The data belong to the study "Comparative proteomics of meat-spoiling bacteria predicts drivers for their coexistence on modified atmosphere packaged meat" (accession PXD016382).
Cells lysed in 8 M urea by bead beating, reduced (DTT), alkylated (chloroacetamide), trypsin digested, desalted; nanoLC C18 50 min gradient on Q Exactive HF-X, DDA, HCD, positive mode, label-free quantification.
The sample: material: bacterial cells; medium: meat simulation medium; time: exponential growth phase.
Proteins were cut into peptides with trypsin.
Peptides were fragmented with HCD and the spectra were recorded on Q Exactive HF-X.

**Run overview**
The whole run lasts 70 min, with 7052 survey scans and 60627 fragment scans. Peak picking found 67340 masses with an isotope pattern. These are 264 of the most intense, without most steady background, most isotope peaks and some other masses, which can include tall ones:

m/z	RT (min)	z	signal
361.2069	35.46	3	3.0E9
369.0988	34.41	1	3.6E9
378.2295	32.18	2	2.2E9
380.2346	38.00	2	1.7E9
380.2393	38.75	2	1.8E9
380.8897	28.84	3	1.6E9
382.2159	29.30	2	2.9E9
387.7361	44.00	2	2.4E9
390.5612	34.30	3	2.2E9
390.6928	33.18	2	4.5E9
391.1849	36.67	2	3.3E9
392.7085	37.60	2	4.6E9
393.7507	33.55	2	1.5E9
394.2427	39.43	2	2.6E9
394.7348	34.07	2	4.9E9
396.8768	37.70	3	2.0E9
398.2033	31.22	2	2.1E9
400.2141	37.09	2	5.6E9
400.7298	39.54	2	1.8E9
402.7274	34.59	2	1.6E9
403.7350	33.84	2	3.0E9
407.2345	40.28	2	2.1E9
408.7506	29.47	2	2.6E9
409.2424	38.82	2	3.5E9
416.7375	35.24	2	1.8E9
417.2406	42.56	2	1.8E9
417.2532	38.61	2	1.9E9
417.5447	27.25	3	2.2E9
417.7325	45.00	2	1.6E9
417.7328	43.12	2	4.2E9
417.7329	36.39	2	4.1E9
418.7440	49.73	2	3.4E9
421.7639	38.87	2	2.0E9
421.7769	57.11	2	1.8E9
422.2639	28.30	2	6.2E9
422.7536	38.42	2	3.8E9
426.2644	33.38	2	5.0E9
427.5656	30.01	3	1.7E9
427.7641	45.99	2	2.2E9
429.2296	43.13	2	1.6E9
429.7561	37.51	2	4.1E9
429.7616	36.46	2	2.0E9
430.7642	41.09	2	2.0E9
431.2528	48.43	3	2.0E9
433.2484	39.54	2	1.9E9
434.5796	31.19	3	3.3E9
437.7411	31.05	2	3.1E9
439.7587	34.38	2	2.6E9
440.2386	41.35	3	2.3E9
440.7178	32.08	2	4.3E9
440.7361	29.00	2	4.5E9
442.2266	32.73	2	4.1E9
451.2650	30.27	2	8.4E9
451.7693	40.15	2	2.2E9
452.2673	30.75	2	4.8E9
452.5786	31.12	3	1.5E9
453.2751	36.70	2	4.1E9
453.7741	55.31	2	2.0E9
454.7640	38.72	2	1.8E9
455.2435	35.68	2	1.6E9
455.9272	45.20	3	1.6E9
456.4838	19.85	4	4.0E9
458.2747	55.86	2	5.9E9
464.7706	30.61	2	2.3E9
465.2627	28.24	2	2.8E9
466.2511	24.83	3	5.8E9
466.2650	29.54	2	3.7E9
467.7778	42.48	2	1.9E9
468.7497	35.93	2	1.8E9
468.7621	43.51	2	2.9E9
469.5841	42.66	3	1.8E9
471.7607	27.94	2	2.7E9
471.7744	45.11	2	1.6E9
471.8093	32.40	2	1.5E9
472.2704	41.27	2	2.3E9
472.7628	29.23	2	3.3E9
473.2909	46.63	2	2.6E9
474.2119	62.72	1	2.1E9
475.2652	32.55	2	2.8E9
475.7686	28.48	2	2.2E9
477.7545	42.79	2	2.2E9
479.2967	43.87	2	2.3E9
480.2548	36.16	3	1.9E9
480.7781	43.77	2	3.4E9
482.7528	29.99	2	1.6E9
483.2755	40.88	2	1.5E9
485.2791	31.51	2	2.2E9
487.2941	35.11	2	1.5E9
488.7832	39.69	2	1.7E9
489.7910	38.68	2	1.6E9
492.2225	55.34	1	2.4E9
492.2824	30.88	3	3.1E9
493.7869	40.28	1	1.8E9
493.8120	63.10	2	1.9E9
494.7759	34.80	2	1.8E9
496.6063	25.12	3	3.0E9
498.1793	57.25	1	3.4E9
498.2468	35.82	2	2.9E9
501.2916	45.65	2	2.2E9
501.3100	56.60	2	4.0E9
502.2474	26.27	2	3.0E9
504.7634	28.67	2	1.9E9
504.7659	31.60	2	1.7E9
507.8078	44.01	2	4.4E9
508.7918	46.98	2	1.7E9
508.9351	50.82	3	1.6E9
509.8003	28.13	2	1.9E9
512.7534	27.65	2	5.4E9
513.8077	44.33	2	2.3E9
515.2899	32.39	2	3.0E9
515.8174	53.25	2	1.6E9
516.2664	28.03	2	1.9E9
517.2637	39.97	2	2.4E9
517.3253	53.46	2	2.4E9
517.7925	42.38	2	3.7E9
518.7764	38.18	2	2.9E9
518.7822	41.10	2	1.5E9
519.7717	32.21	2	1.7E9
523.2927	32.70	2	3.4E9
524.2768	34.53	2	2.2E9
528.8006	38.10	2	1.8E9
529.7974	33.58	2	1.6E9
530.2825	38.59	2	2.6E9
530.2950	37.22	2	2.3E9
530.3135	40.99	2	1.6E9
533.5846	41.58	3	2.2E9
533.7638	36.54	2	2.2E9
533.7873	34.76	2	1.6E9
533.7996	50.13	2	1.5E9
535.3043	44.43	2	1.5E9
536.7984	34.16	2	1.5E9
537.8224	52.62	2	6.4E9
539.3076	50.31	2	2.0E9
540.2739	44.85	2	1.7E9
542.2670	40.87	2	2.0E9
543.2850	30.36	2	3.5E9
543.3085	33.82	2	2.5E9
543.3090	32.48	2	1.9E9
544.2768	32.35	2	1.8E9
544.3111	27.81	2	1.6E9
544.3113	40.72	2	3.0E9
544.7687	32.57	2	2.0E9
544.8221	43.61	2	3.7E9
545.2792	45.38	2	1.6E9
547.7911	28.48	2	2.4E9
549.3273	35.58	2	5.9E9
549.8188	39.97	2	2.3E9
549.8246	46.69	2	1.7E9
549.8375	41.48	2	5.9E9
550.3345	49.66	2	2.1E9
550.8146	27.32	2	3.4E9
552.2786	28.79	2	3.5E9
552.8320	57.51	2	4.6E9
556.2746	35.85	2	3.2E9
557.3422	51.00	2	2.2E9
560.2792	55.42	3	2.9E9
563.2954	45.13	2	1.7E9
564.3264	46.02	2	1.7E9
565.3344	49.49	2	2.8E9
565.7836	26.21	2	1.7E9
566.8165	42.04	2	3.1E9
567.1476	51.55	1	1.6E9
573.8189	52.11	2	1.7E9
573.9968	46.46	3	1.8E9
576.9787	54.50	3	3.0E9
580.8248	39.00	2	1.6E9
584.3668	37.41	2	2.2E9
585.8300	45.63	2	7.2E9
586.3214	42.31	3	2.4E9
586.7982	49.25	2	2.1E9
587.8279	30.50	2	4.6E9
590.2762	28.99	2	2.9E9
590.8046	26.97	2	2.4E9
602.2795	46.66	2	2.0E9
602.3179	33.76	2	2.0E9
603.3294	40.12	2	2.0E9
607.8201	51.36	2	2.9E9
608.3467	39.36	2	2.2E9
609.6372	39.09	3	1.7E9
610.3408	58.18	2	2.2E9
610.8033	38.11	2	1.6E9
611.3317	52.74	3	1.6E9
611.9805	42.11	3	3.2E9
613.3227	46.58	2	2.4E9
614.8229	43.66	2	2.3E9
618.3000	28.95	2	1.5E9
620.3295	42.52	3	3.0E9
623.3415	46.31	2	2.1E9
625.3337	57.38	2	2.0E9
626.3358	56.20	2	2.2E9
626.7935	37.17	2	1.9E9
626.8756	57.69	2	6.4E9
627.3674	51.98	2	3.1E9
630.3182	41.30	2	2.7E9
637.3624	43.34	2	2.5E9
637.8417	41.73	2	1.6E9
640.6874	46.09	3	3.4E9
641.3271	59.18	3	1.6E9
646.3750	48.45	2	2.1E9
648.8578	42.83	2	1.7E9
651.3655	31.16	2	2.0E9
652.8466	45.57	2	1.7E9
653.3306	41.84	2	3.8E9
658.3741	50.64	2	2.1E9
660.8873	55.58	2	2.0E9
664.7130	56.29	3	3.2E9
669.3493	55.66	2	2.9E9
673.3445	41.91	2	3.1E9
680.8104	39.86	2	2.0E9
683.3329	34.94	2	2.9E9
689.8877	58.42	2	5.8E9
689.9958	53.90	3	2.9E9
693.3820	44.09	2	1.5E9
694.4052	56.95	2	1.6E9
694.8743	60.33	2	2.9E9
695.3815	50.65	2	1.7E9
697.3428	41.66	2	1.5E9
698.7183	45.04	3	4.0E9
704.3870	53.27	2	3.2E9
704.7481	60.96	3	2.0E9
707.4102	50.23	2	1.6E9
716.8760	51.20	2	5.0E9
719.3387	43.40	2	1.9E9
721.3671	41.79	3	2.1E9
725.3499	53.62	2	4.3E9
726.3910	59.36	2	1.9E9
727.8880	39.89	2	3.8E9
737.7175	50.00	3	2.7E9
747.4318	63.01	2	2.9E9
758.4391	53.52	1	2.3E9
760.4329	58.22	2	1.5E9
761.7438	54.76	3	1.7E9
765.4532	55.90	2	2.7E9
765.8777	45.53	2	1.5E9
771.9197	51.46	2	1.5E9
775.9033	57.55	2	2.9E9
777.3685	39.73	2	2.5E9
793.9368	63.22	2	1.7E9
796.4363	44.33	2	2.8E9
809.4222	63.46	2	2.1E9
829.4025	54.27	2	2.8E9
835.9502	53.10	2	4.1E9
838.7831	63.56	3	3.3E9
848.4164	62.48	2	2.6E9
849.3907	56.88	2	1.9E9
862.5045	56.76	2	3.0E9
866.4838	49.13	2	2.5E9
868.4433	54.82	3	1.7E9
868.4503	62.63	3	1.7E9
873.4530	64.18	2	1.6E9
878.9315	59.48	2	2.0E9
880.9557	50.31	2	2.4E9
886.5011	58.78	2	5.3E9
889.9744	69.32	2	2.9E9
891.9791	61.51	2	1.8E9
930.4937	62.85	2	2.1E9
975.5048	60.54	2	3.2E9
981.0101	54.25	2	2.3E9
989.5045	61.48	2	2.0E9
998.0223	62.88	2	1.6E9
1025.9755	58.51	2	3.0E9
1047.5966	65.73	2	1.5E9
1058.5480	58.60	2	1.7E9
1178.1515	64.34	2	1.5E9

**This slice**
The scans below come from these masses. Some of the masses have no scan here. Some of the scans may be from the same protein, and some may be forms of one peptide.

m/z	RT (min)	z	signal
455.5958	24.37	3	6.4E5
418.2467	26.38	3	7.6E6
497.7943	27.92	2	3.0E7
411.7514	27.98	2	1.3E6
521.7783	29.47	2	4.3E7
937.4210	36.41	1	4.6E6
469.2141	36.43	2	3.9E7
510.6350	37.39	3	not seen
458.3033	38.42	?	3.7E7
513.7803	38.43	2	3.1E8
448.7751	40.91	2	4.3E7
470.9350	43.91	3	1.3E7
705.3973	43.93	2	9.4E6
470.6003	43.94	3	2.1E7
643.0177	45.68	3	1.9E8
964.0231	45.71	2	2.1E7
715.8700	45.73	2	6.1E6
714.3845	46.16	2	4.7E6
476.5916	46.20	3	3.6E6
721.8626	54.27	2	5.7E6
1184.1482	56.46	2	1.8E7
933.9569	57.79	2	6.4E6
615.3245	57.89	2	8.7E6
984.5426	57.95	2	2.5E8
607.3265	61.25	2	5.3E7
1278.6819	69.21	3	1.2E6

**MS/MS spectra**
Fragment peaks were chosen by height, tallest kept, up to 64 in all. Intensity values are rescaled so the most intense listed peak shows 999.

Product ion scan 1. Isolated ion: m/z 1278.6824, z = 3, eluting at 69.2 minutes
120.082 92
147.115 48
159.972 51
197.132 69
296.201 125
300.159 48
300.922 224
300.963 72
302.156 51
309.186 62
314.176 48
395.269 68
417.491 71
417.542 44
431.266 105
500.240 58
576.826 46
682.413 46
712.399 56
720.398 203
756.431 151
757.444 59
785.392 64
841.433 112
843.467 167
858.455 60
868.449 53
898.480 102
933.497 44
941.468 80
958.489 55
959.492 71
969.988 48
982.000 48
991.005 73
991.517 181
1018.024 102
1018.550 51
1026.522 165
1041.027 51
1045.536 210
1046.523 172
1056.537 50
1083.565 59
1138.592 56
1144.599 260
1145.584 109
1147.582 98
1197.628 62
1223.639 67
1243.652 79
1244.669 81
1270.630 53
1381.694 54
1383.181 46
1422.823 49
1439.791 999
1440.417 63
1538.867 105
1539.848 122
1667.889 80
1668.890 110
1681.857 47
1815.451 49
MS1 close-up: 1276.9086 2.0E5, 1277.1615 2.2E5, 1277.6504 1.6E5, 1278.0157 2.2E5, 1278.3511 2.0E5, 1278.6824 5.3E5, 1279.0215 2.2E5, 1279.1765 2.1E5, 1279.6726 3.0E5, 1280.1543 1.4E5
Assignment: GIMLTGGGALLHGM(+15.99)DQLLADALEVPVVVSDSPLDNVAK isolated at M+2
Assignment confidence: fairly confident
Could also be: none found
From: Cell shape-determining protein MreB (mreB, A0AB35G1H5)
Fragment assignments: {"y1": 147.12, "internal VP": 197.13, "internal VPV": 296.20, "internal LAD": 300.16, "b3": 302.16, "internal ALE": 314.18, "internal VPVV": 395.27, "y4": 431.27, "y14^2+": 720.40, "y7": 756.43, "b17^2+": 841.43, "y8": 843.47, "b19^2+": 933.50, "y9-17": 941.47, "y9": 958.49, "y9 13C": 959.49, "b20-18^2+": 982.00, "b20^2+": 991.01, "b21-17^2+": 1018.02, "b21^2+": 1026.52, "y10": 1045.54, "b23-18^2+": 1138.59, "y11": 1144.60, "b23^2+": 1147.58, "y12": 1243.65, "y14": 1439.79, "y15": 1538.87, "y16": 1667.89, "y16 13C": 1668.89, "b17": 1681.86}

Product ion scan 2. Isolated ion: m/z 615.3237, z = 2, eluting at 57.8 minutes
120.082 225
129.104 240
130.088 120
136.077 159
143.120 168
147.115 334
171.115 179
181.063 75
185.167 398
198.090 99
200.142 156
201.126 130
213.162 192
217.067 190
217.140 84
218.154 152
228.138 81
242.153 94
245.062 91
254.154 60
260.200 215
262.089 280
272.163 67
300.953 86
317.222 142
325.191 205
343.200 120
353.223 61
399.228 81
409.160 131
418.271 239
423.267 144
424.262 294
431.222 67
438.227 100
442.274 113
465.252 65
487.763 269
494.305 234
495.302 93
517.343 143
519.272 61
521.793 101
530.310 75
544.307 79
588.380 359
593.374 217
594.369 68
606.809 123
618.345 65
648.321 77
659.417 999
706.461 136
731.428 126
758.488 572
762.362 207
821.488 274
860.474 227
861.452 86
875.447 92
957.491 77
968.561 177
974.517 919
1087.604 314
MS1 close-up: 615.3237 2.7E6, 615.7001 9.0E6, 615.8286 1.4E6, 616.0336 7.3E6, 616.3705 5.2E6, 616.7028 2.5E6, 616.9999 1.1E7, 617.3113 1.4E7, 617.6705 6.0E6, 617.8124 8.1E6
Assignment: M(+15.99)NFDIVAYLK
Assignment confidence: confident
Could also be: none found
From: Cell shape-determining protein MreB (mreB, A0AB35G1H5)
Fragment assignments: {"imm. F": 120.08, "y1-18": 129.10, "y1-17": 130.09, "imm. Y": 136.08, "y1": 147.12, "b2-64": 198.09, "b2-17": 245.06, "y2": 260.20, "b2": 262.09, "internal DIVA": 399.23, "b3": 409.16, "y3": 423.27, "y4": 494.31, "y5": 593.37, "p-17^2+": 606.81, "y6": 706.46, "y7": 821.49, "y8": 968.56}
Likely interfering peptide: LVGPHNLENIVAAVTVAK, charge 3, m/z 615.70; its peaks: b2 213.16, y2 218.15, y3 317.22, y4 418.27, y5 517.34, y6 588.38, b6 618.35, y7 659.42, b7 731.43, y8 758.49, b8 860.47, b9 974.52, b10 1087.60

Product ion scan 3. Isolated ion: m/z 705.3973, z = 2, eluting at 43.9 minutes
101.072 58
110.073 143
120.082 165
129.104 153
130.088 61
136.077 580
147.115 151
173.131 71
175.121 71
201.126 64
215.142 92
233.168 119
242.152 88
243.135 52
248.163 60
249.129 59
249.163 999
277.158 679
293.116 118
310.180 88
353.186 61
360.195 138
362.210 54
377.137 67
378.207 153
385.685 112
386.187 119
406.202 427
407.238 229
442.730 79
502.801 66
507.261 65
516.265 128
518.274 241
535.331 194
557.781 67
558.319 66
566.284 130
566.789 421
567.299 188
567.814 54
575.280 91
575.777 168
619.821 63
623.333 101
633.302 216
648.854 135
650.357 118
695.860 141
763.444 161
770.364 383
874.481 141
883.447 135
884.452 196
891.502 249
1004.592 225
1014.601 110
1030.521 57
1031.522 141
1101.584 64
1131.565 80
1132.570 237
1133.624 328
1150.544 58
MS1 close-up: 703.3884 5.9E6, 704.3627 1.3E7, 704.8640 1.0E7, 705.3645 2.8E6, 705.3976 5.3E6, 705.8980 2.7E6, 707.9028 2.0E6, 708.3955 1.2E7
Assignment: LYEIQLDKPYK
Assignment confidence: confident
Could also be: none found
From: Flavodoxin (KII88_09075, A0AB35G120)
Fragment assignments: {"imm. Q": 101.07, "y1-18": 129.10, "y1-17": 130.09, "imm. Y": 136.08, "y1": 147.12, "internal EI-28": 215.14, "internal IQ": 242.15, "internal EI": 243.14, "a2": 249.16, "b2": 277.16, "internal YE": 293.12, "y2": 310.18, "a3": 378.21, "b3": 406.20, "y3": 407.24, "y8^2+": 502.80, "y4": 535.33, "y9-18^2+": 558.32, "b10-18^2+": 623.33, "y10^2+": 648.85, "y5": 650.36, "y6": 763.44, "y7-17": 874.48, "y7": 891.50, "y8": 1004.59, "y9": 1133.62}
Likely interfering peptide: YLTFLHDAGTNR, charge 2, m/z 704.36; its peaks: y1 175.12, y5 518.27, y6 633.30, y7 770.36, y8 883.45, y9 1030.52, y10 1131.57

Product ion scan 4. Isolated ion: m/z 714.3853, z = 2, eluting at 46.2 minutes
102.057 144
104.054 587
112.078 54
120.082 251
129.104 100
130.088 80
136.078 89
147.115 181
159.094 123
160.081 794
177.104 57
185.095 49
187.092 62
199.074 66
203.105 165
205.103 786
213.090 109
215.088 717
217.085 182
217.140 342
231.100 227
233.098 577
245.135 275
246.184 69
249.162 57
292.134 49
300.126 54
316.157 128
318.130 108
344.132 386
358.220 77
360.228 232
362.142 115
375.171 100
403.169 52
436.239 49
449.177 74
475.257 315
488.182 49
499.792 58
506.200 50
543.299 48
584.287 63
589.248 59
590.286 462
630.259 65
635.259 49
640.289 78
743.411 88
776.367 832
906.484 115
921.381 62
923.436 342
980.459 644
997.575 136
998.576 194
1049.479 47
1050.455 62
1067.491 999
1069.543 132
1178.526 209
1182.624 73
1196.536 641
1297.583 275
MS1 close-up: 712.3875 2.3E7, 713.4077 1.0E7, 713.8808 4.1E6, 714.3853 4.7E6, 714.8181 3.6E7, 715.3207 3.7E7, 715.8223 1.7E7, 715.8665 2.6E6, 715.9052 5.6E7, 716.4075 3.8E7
Assignment: MIIYYSLTGHTK isolated at M+1
Assignment confidence: fairly confident
Could also be: none found
From: Flavodoxin (KII88_09075, A0AB35G120)
Fragment assignments: {"imm. M": 104.05, "y1-18": 129.10, "y1-17": 130.09, "imm. Y": 136.08, "y1": 147.12, "a2": 217.14, "b2": 245.14, "b3": 358.22, "y5": 543.30, "y7": 743.41, "y8": 906.48, "y9": 1069.54, "y10": 1182.62}

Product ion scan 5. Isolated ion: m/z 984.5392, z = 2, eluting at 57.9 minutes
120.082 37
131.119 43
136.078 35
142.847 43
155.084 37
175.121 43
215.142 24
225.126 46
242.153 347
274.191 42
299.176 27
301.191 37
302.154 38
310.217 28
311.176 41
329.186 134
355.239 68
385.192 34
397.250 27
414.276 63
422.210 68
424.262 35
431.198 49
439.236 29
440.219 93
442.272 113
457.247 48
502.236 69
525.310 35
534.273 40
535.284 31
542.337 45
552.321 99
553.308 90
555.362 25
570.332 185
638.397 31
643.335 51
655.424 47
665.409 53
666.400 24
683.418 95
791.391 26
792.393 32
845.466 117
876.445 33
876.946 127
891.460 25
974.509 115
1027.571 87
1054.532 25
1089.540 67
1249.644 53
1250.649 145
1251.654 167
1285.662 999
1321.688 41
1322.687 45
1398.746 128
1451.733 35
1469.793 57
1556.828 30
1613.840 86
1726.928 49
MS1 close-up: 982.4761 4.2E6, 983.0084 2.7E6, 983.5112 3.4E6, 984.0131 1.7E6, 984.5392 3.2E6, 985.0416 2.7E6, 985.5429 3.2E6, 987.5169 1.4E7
Assignment: IQIGSALPVDEPLTMEVR
Assignment confidence: confident
Could also be: none found
From: Cell shape-determining protein MreB (mreB, A0AB35G1H5)
Fragment assignments: {"y1": 175.12, "internal LT": 215.14, "b2-17": 225.13, "b2": 242.15, "y2": 274.19, "internal QIG": 299.18, "internal LPV": 310.22, "internal IGSA": 329.19, "b3": 355.24, "y4": 534.27, "a6": 542.34, "b6-18": 552.32, "b6-17": 553.31, "b6": 570.33, "y11^2+": 643.34, "a7": 655.42, "b7-18": 665.41, "b7": 683.42, "y7": 845.47, "y8": 974.51, "y9": 1089.54, "y11": 1285.66, "y12": 1398.75, "y13": 1469.79, "y14": 1556.83, "y15": 1613.84, "y16": 1726.93}

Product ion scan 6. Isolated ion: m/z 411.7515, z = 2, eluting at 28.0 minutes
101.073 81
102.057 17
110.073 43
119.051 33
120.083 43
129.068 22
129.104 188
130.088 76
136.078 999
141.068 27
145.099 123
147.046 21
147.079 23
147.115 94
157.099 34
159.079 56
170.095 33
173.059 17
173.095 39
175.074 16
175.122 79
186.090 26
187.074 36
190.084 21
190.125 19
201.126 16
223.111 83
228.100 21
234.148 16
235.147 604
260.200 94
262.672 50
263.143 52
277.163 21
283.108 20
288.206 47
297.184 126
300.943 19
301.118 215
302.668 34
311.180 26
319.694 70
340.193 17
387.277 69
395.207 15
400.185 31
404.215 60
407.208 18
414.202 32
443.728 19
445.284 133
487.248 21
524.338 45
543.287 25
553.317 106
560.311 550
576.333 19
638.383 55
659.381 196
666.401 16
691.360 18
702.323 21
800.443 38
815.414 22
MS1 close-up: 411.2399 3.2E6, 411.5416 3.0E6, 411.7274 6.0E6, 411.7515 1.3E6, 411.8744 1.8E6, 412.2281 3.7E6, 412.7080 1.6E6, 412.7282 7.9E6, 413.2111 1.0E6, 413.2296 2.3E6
Assignment: GVIPTAHK
Assignment confidence: fairly confident
Could also be: none found
From: Flavodoxin (KII88_09075, A0AB35G120)
Fragment assignments: {"imm. H": 110.07, "a2": 129.10, "y1-17": 130.09, "y1": 147.12, "b2": 157.10, "y5^2+": 277.16, "y5": 553.32, "y6": 666.40}

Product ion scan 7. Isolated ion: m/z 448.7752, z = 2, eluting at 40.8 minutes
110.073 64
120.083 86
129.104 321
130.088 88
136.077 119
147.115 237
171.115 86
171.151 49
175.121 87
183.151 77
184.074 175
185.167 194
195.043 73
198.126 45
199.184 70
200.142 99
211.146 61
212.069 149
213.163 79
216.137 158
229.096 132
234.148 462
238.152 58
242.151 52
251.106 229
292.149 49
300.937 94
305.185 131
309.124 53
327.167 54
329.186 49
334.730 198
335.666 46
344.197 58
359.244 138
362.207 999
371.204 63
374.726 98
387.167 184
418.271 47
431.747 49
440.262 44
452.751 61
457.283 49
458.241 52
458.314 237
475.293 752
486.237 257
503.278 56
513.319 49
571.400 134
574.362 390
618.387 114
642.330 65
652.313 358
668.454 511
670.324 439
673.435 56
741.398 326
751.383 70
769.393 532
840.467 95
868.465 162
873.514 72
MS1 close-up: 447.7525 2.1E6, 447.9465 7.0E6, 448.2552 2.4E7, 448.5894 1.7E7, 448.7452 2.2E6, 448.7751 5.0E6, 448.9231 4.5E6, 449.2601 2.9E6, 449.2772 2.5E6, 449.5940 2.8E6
Assignment: NNPLVLAR
Assignment confidence: confident
Could also be: none found
From: Flavodoxin (KII88_09075, A0AB35G120)
Fragment assignments: {"y1": 175.12, "b2-17": 212.07, "b2": 229.10, "b3-17": 309.12, "y6^2+": 334.73, "y3": 359.24, "p-17^2+": 440.26, "y4": 458.31, "y5": 571.40, "y6": 668.45}

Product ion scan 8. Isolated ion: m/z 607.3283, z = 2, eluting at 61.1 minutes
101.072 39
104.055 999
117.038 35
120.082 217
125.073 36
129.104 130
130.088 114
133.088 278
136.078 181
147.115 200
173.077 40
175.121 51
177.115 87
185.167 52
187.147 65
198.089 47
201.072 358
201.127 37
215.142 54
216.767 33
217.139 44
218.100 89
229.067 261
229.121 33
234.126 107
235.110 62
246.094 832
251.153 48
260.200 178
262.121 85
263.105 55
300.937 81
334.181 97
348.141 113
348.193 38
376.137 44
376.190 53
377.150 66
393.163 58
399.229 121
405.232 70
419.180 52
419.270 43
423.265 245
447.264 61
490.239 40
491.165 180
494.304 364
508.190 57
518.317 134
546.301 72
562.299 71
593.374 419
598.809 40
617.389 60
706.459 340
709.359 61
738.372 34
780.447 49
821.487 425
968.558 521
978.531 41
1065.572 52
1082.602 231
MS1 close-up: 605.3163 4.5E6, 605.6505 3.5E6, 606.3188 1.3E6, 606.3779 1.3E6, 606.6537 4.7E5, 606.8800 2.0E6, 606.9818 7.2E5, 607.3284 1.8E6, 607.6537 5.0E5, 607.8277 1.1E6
Against scan 2, this peptide measures about 15.99 Da lighter. The peaks in common include that scan's y1, y2, y3, y4, y5, y6, y7 and y8. Shifted by that mass: that scan's b2 to 246.09, b3 to 393.16.
Assignment: MNFDIVAYLK
Assignment confidence: confident
Could also be: none found
From: Cell shape-determining protein MreB (mreB, A0AB35G1H5)
Fragment assignments: {"imm. M": 104.06, "imm. F": 120.08, "y1-18": 129.10, "y1-17": 130.09, "imm. Y": 136.08, "y1": 147.12, "internal DI-28": 201.13, "a2": 218.10, "b2-17": 229.07, "internal DI": 229.12, "internal NF-28": 234.13, "internal AY": 235.11, "b2": 246.09, "y2": 260.20, "internal NF": 262.12, "internal FD": 263.11, "internal VAY": 334.18, "b3-17": 376.14, "internal FDI": 376.19, "internal NFD": 377.15, "b3": 393.16, "internal DIVA": 399.23, "y3": 423.27, "internal IVAY": 447.26, "internal NFDI": 490.24, "b4-17": 491.17, "y4": 494.30, "b4": 508.19, "y5": 593.37, "p-17^2+": 598.81, "y6": 706.46, "y7": 821.49, "y8": 968.56, "y9-17": 1065.57, "y9": 1082.60}

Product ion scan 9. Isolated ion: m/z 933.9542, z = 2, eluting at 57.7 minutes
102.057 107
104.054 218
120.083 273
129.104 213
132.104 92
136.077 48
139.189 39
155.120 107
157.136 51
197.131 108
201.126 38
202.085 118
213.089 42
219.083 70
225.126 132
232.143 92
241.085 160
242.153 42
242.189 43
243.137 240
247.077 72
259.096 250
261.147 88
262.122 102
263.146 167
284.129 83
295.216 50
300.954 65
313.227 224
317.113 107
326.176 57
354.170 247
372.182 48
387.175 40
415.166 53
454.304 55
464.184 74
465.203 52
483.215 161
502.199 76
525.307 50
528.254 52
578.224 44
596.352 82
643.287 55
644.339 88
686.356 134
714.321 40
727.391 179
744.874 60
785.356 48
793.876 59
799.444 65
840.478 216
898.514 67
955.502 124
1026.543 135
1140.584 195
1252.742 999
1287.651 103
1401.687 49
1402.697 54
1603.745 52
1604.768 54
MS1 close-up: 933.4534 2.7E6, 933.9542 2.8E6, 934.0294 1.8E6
Assignment: KLAPDAMIDANFNSDML isolated at M+1
Assignment confidence: confident
Could also be: none found
From: Flavodoxin (KII88_09075, A0AB35G120)
Fragment assignments: {"imm. M": 104.05, "imm. F": 120.08, "y1": 132.10, "b2": 242.19, "y2": 263.15, "internal APD": 284.13, "b3-18": 295.22, "b3": 313.23, "internal NSD": 317.11, "internal PDAM": 415.17, "internal FNSD": 464.18, "y4": 465.20, "b5": 525.31, "internal PDAMI": 528.25, "b6": 596.35, "internal PDAMID": 643.29, "b12^2+": 644.34, "b7": 727.39, "b14^2+": 744.87, "b15-17^2+": 793.88, "b8": 840.48, "b9": 955.50, "b10": 1026.54, "b11": 1140.58, "b12": 1287.65, "b13": 1401.69, "b13 13C": 1402.70, "b15": 1603.75}

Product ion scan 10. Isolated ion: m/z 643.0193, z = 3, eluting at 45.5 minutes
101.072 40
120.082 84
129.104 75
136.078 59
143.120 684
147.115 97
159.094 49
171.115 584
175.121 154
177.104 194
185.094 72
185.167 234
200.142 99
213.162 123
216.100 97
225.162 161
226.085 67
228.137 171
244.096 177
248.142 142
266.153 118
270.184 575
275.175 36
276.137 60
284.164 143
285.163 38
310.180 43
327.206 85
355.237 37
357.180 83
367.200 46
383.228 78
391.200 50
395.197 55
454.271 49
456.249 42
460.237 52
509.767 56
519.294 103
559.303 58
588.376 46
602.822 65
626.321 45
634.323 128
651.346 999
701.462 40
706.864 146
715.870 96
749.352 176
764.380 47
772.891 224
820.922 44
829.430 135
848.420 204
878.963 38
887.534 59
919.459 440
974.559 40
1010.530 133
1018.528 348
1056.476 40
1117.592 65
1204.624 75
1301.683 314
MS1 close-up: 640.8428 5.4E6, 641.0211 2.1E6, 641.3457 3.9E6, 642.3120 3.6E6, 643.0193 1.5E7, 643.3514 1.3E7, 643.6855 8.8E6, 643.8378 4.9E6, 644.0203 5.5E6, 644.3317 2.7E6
Assignment: GIVLNEPSVVAVDDKTDR
Assignment confidence: confident
Could also be: none found
From: Cell shape-determining protein MreB (mreB, A0AB35G1H5)
Fragment assignments: {"a2": 143.12, "b2": 171.12, "y1": 175.12, "internal PS": 185.09, "internal IV-28": 185.17, "internal LN-28": 200.14, "internal IV": 213.16, "internal NE-28": 216.10, "internal NE-18": 226.09, "internal LN": 228.14, "internal NE": 244.10, "internal PSV-18": 266.15, "b3": 270.18, "internal PSV": 284.16, "internal VLN": 327.21, "internal LNE": 357.18, "y3": 391.20, "internal PSVVA": 454.27, "internal VLNE": 456.25, "y8^2+": 460.24, "y9^2+": 509.77, "y4": 519.29, "y10^2+": 559.30, "y11^2+": 602.82, "y5": 634.32, "y12^2+": 651.35, "y13-18^2+": 706.86, "y13^2+": 715.87, "y6": 749.35, "y14-17^2+": 764.38, "y14^2+": 772.89, "y15-17^2+": 820.92, "y15^2+": 829.43, "y7": 848.42, "y16^2+": 878.96, "y8": 919.46, "y9": 1018.53, "y10": 1117.59, "y11": 1204.62, "y12": 1301.68}

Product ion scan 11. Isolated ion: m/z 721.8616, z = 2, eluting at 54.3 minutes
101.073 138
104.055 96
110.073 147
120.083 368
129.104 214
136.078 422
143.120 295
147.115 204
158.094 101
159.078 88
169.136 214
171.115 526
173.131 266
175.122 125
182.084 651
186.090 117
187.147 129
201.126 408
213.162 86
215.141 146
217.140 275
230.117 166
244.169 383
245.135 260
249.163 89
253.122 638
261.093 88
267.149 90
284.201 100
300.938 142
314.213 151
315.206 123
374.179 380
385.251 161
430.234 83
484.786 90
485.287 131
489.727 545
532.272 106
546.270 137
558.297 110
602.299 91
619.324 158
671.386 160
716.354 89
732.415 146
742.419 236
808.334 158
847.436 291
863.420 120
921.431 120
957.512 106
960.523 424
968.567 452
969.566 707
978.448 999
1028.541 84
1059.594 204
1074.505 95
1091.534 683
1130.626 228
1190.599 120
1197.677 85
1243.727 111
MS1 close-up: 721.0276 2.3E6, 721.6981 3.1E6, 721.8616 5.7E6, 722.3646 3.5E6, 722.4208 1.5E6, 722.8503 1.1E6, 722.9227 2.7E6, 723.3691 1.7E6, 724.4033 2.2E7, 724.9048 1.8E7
Assignment: VAGDKMNFDIVAY
Assignment confidence: confident
Could also be: none found
From: Cell shape-determining protein MreB (mreB, A0AB35G1H5)
Fragment assignments: {"imm. M": 104.06, "imm. F": 120.08, "imm. Y": 136.08, "a2": 143.12, "b2": 171.12, "y1": 182.08, "y2": 253.12, "internal IVA": 284.20, "b9^2+": 489.73, "b10^2+": 546.27, "b6": 602.30, "b7": 716.35, "b8": 863.42, "b9": 978.45, "b10-17": 1074.51, "b10": 1091.53, "b11": 1190.60}

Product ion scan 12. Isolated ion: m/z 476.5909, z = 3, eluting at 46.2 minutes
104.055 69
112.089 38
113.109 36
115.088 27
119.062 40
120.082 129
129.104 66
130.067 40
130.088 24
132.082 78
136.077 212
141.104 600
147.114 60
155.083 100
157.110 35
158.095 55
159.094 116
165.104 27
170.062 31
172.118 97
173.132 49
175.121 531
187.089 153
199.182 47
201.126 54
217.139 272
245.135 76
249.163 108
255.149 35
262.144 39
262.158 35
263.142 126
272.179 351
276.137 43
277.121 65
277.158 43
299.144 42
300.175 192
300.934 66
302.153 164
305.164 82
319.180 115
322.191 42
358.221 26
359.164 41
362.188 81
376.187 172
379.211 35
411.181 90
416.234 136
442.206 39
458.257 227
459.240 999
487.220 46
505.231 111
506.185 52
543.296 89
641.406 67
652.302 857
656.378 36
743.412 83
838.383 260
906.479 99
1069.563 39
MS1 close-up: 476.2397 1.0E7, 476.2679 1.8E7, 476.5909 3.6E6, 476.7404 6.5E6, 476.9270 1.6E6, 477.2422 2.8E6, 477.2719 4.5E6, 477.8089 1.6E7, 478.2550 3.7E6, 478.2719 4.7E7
Assignment: MIIYYSLTGHTK isolated at M+1
Assignment confidence: fairly confident
Could also be: none found
From: Flavodoxin (KII88_09075, A0AB35G120)
Fragment assignments: {"imm. M": 104.06, "y1-18": 129.10, "y1-17": 130.09, "imm. Y": 136.08, "y1": 147.11, "a2": 217.14, "b2": 245.14, "y5-18^2+": 263.14, "b3": 358.22, "y5": 543.30, "y6": 656.38, "y7": 743.41, "y8": 906.48}

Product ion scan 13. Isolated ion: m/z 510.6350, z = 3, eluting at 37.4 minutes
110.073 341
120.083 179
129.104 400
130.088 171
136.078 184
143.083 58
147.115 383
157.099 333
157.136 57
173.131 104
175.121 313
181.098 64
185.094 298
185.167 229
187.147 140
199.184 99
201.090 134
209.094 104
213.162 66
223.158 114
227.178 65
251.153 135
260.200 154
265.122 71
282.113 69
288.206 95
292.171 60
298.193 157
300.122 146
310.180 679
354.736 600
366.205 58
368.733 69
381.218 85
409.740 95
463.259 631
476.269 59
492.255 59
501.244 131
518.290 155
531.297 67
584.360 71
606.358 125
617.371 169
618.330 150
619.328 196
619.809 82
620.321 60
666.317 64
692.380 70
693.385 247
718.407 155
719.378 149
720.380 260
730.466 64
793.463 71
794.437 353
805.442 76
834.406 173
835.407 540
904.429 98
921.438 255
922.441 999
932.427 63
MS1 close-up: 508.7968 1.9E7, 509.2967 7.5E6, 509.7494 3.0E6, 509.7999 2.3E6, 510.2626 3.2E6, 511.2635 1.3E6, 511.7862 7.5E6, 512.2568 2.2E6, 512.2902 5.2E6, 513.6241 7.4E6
Assignment: HIKPFITSGTSTLK
Assignment confidence: fairly confident
Could also be: none found
From: Flavodoxin (KII88_09075, A0AB35G120)
Fragment assignments: {"imm. H": 110.07, "imm. F": 120.08, "y1-18": 129.10, "y1-17": 130.09, "y1": 147.12, "a2": 223.16, "b2": 251.15, "y2": 260.20, "b6^2+": 368.73, "y6": 606.36, "y7": 693.39, "y8": 794.44}

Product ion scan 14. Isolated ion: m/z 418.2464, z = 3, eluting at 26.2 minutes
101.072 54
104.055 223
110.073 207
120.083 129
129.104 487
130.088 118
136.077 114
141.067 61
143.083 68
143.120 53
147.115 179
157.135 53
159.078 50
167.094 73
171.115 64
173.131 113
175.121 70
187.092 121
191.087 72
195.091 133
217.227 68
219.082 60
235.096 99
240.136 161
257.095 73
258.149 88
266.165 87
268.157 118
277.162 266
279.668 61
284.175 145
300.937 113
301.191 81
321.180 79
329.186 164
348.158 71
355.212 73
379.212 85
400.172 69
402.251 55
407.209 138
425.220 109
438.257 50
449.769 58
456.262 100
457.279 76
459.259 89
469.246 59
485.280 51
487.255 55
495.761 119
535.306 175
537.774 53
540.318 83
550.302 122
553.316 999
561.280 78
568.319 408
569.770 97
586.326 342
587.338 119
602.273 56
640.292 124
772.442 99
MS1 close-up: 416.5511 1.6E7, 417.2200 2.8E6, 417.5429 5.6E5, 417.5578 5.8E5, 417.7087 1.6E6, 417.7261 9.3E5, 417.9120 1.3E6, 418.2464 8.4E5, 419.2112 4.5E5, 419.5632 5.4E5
Assignment: EKATGVIPTAHK isolated at M+1
Assignment confidence: confident
Could also be: none found
From: Flavodoxin (KII88_09075, A0AB35G120)
Fragment assignments: {"imm. H": 110.07, "y1-18": 129.10, "y1-17": 130.09, "internal TG-18": 141.07, "y1": 147.12, "internal TG": 159.08, "b2-18": 240.14, "b2": 258.15, "y2-18": 266.17, "y5-18^2+": 268.16, "y5^2+": 277.16, "y2": 284.18, "a3": 301.19, "b3": 329.19, "y3": 355.21, "internal PTAH": 407.21, "y4": 456.26, "a5": 459.26, "b5-18": 469.25, "b5": 487.26, "y5-18": 535.31, "y5": 553.32, "b6-18": 568.32, "b6": 586.33}

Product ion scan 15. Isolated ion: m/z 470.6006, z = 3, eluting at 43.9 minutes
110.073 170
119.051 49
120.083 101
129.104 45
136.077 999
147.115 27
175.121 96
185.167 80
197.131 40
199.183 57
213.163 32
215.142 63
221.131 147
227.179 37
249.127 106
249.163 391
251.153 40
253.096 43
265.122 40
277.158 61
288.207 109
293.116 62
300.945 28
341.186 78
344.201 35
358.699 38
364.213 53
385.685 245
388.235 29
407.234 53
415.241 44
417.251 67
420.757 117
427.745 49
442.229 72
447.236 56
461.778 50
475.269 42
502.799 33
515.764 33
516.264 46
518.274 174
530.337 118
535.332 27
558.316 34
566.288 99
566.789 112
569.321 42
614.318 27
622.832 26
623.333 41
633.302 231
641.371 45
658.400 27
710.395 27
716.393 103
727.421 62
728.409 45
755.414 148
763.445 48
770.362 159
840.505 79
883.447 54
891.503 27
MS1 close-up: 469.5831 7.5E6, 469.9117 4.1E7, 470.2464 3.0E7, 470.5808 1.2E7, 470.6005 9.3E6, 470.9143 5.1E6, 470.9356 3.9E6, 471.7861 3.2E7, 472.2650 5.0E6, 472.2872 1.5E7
Same neutral mass as scan 3, in a different charge state and at about the same time. The peaks in common include scan 3's b2, y1, y3, y4, y6, y7 and y8^2+.
Assignment: LYEIQLDKPYK
Assignment confidence: confident
Could also be: none found
From: Flavodoxin (KII88_09075, A0AB35G120)
Fragment assignments: {"y1-18": 129.10, "imm. Y": 136.08, "y1": 147.12, "a2": 249.16, "b2": 277.16, "internal DKP": 341.19, "y3": 407.23, "y8^2+": 502.80, "y4": 535.33, "y9-18^2+": 558.32, "b10-18^2+": 623.33, "y6": 763.45, "y7": 891.50}
Likely interfering peptide: YLTFLHDAGTNR, charge 3, m/z 469.91; its peaks: y1 175.12, y4 447.24, y5 518.27, y6 633.30, y7 770.36, y8 883.45

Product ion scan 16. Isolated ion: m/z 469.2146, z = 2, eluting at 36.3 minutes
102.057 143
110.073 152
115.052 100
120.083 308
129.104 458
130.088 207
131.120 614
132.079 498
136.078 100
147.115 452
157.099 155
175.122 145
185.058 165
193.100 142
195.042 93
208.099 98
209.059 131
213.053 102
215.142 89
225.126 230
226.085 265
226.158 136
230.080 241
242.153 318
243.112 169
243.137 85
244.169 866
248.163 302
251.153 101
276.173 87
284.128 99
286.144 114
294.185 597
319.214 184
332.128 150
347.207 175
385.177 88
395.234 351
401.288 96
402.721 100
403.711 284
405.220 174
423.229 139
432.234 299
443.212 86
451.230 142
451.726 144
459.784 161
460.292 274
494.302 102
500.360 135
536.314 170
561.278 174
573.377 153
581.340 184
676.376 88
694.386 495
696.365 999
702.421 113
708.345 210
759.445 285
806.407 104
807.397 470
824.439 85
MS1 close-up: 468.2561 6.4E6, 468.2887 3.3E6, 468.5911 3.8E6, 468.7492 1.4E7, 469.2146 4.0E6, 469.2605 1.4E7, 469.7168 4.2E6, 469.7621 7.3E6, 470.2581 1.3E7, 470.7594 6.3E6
Assignment: DNFEGMPK
Assignment confidence: confident
Could also be: none found
From: Cell shape-determining protein MreB (mreB, A0AB35G1H5)
Fragment assignments: {"imm. E": 102.06, "imm. F": 120.08, "y1-18": 129.10, "y1-17": 130.09, "y1": 147.12, "b2-17": 213.05, "y2-18": 226.16, "b2": 230.08, "y2": 244.17, "y4": 432.23, "y5": 561.28, "y6": 708.35}

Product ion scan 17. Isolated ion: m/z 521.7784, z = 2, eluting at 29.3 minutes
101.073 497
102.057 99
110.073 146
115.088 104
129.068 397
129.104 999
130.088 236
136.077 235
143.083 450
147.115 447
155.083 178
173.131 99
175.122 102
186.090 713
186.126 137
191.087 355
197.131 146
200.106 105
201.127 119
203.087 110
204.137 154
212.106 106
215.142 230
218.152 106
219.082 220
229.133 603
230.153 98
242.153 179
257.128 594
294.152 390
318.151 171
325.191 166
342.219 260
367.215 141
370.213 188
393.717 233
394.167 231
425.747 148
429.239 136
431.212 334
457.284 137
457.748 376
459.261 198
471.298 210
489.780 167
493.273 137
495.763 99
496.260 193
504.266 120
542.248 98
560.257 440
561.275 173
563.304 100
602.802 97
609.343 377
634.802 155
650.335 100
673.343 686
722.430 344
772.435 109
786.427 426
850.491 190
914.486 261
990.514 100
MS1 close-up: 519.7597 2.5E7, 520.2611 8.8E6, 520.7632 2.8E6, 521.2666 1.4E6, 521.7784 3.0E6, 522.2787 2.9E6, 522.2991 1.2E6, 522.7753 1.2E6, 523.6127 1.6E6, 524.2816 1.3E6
Assignment: GAGALLEHM(+15.99)K
Assignment confidence: confident
Could also be: none found
From: Cell shape-determining protein MreB (mreB, A0AB35G1H5)
Fragment assignments: {"a2": 101.07, "imm. E": 102.06, "imm. H": 110.07, "b2": 129.07, "y1-18": 129.10, "y1-17": 130.09, "y1": 147.12, "b3": 186.09, "internal AGA": 200.11, "a4": 229.13, "y2-64": 230.15, "internal GAL": 242.15, "b4": 257.13, "y2": 294.15, "a5": 342.22, "y3-64": 367.22, "b5": 370.21, "y6^2+": 393.72, "y8-64^2+": 425.75, "y7^2+": 429.24, "y3": 431.21, "y8^2+": 457.75, "p-64^2+": 489.78, "y4-64": 496.26, "y4-18": 542.25, "y4": 560.26, "y5-64": 609.34, "y5": 673.34, "y6-64": 722.43, "y6": 786.43, "y8-64": 850.49, "y8": 914.49}

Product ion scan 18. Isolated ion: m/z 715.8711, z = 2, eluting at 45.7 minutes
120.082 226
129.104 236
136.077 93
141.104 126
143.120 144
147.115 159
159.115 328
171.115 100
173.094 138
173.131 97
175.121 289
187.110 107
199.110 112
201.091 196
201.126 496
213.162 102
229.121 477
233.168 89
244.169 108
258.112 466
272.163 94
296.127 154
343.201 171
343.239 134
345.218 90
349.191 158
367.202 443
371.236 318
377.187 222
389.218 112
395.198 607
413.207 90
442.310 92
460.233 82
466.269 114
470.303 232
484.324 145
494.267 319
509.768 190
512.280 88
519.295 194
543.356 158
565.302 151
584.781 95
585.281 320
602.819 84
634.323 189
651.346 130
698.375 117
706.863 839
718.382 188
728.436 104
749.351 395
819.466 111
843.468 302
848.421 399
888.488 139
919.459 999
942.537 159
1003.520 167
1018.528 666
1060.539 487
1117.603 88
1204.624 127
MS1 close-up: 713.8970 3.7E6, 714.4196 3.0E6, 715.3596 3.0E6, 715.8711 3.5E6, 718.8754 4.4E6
Against scan 10, the neutral mass is about 496.31 Da lighter. Shared peaks include scan 10's y8, y8^2+, y9, y9^2+, y10, y11, y11^2+ and y12^2+.
Assignment: EPSVVAVDDKTDR
Assignment confidence: confident
Could also be: none found
From: Cell shape-determining protein MreB (mreB, A0AB35G1H5)
Fragment assignments: {"internal VA-28": 143.12, "internal SV-28": 159.12, "internal VA": 171.12, "y1": 175.12, "internal SV": 187.11, "a2": 199.11, "b3-18": 296.13, "b4-18": 395.20, "b4": 413.21, "y8^2+": 460.23, "b5-18": 494.27, "y9^2+": 509.77, "b5": 512.28, "y4": 519.30, "b6-18": 565.30, "y11^2+": 602.82, "y5": 634.32, "y12^2+": 651.35, "p-18^2+": 706.86, "y6": 749.35, "y7": 848.42, "y8": 919.46, "y9": 1018.53, "y10": 1117.60, "y11": 1204.62}

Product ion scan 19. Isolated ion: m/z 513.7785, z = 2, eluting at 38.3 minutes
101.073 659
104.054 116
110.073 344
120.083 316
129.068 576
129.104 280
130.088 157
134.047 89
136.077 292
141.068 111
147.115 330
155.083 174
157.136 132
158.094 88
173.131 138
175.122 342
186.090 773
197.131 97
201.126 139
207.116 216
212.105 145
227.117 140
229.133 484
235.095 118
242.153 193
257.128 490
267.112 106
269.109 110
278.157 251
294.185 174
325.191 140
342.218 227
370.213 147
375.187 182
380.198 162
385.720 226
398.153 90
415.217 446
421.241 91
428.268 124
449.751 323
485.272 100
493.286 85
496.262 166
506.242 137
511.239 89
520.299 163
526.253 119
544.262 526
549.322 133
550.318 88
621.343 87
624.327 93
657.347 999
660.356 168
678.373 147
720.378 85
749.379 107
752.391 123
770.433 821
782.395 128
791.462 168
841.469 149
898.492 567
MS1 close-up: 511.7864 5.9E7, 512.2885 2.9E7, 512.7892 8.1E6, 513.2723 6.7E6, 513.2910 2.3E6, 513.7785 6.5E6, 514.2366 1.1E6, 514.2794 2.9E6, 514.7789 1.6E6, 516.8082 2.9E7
Against scan 17, this peptide measures about 16.00 Da lighter. Recurring here: that scan's b2, b3, b4, b5 and y1. Moved by the same mass: that scan's y2 to 278.16, y3 to 415.22, y4 to 544.26, y5 to 657.35, y6 to 770.43.
Assignment: GAGALLEHMK
Assignment confidence: confident
Could also be: none found
From: Cell shape-determining protein MreB (mreB, A0AB35G1H5)
Fragment assignments: {"a2": 101.07, "imm. M": 104.05, "imm. H": 110.07, "b2": 129.07, "y1-18": 129.10, "y1-17": 130.09, "y1": 147.12, "a3": 158.09, "b3": 186.09, "a4": 229.13, "internal GAL": 242.15, "b4": 257.13, "internal EH": 267.11, "internal HM": 269.11, "y2": 278.16, "a5": 342.22, "b5": 370.21, "internal LEH": 380.20, "y6^2+": 385.72, "internal EHM": 398.15, "y3": 415.22, "y7^2+": 421.24, "y8^2+": 449.75, "y9^2+": 485.27, "internal LLEH": 493.29, "internal LEHM": 511.24, "y4-18": 526.25, "y4": 544.26, "y5": 657.35, "y6": 770.43, "y7": 841.47, "y8": 898.49}

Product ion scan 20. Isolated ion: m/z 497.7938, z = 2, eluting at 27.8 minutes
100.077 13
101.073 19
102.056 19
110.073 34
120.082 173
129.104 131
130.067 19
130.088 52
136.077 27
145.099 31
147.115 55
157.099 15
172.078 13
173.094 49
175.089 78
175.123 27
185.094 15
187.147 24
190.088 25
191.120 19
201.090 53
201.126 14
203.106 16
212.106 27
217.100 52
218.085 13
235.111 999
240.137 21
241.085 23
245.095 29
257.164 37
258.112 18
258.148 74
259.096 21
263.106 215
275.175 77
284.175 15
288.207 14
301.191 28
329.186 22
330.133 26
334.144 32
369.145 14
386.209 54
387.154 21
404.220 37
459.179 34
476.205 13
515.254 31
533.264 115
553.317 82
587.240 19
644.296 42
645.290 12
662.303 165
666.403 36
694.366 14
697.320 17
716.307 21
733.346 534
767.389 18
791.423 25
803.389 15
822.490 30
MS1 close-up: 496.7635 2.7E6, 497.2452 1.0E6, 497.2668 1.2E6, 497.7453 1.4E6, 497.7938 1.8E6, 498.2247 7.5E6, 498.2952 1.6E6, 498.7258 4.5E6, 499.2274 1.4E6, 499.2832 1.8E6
Compared with scan 6, the neutral mass is about 172.08 Da heavier. The peaks in common include that scan's y1, y5 and y6. Shifted by that mass: that scan's b2 to 329.19 (b4 here).
Assignment: ATGVIPTAHK
Assignment confidence: fairly confident
Could also be: none found
From: Flavodoxin (KII88_09075, A0AB35G120)
Fragment assignments: {"imm. H": 110.07, "y1-18": 129.10, "y1-17": 130.09, "a2": 145.10, "y1": 147.12, "b2": 173.09, "b3-18": 212.11, "y2": 284.18, "a4": 301.19, "b4": 329.19, "y5": 553.32, "y6": 666.40, "y8": 822.49}
Likely interfering peptide: DFAEEEQK, charge 2, m/z 498.23; its peaks: b2 263.11, y2 275.18, b3 334.14, y3 404.22, y4 533.26, y5 662.30, y6 733.35

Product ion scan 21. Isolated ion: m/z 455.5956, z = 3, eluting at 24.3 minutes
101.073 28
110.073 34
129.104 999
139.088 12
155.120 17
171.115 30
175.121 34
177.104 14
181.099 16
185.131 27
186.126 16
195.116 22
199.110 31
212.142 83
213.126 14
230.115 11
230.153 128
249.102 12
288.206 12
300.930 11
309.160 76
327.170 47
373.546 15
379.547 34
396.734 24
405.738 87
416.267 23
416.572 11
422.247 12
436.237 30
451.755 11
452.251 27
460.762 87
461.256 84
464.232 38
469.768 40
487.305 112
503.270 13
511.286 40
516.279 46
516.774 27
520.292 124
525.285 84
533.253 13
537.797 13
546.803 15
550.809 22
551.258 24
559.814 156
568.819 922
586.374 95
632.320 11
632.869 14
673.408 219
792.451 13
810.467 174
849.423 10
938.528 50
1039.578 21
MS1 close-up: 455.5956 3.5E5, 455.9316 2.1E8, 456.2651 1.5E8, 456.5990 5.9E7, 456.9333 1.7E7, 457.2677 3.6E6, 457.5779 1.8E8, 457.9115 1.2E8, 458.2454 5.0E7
Assignment: no confident match

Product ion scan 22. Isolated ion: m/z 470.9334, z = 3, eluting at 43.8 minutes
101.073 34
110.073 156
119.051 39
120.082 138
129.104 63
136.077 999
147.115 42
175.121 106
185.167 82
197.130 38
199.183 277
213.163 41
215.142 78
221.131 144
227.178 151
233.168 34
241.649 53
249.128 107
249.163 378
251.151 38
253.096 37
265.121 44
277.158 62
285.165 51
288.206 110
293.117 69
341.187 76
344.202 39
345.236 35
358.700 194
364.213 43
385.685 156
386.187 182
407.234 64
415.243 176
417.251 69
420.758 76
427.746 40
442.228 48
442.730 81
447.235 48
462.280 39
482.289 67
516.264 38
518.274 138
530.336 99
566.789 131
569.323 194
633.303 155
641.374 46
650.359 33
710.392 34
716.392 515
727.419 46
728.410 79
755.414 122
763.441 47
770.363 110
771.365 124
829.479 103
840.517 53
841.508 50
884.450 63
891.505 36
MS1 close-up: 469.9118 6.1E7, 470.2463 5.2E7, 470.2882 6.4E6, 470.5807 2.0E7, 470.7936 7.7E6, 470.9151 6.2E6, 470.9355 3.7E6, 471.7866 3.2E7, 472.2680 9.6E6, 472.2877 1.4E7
Assignment: LYEIQLDKPYK isolated at M+1
Assignment confidence: leaning
Could also be: none found
From: Flavodoxin (KII88_09075, A0AB35G120), if the peptide is right
Fragment assignments: {"imm. Q": 101.07, "y1-18": 129.10, "imm. Y": 136.08, "y1": 147.12, "a2": 249.16, "b2": 277.16, "internal DKP": 341.19, "y3": 407.23, "y5": 650.36, "y6": 763.44, "y7": 891.51}

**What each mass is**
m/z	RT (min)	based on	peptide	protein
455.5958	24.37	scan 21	unknown	-
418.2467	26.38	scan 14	EKATGVIPTAHK isolated at M+1	Flavodoxin (A0AB35G120)
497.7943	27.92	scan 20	ATGVIPTAHK	Flavodoxin (A0AB35G120)
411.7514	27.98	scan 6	GVIPTAHK	Flavodoxin (A0AB35G120)
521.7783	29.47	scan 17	GAGALLEHM(+15.99)K	mreB
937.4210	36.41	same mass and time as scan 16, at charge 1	DNFEGMPK	mreB
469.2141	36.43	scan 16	DNFEGMPK	mreB
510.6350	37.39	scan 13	HIKPFITSGTSTLK	Flavodoxin (A0AB35G120)
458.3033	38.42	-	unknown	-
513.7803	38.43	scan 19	GAGALLEHMK	mreB
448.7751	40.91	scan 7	NNPLVLAR	Flavodoxin (A0AB35G120)
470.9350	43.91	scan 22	LYEIQLDKPYK isolated at M+1 (uncertain)	Flavodoxin (A0AB35G120), if the peptide is right
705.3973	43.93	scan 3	LYEIQLDKPYK	Flavodoxin (A0AB35G120)
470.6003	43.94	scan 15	LYEIQLDKPYK	Flavodoxin (A0AB35G120)
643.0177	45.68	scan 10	GIVLNEPSVVAVDDKTDR	mreB
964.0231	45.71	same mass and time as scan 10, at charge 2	GIVLNEPSVVAVDDKTDR	mreB
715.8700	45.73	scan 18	EPSVVAVDDKTDR	mreB
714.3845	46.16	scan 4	MIIYYSLTGHTK isolated at M+1	Flavodoxin (A0AB35G120)
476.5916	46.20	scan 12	MIIYYSLTGHTK isolated at M+1	Flavodoxin (A0AB35G120)
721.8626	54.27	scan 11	VAGDKMNFDIVAY	mreB
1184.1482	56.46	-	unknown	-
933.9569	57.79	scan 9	KLAPDAMIDANFNSDML isolated at M+1	Flavodoxin (A0AB35G120)
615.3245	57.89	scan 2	M(+15.99)NFDIVAYLK	mreB
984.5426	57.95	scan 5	IQIGSALPVDEPLTMEVR	mreB
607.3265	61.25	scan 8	MNFDIVAYLK	mreB
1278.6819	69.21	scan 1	GIMLTGGGALLHGM(+15.99)DQLLADALEVPVVVSDSPLDNVAK isolated at M+2	mreB

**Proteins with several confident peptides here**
- Scans 1, 2, 5, 8, 10, 11, 16, 17, 18 and 19: 8 peptides of Cell shape-determining protein MreB (mreB, A0AB35G1H5). These scans cover residues 22-39, 176-190, 207-224, 227-234 and 277-324 of its 330 residues.
- Scans 3, 4, 6, 7, 9, 12, 13, 14, 15 and 20: 8 peptides of Flavodoxin (KII88_09075, A0AB35G120). These scans cover residues 1-12, 26-44, 48-59, 95-108 and 116-132 of its 132 residues. Scan 22 may belong here too.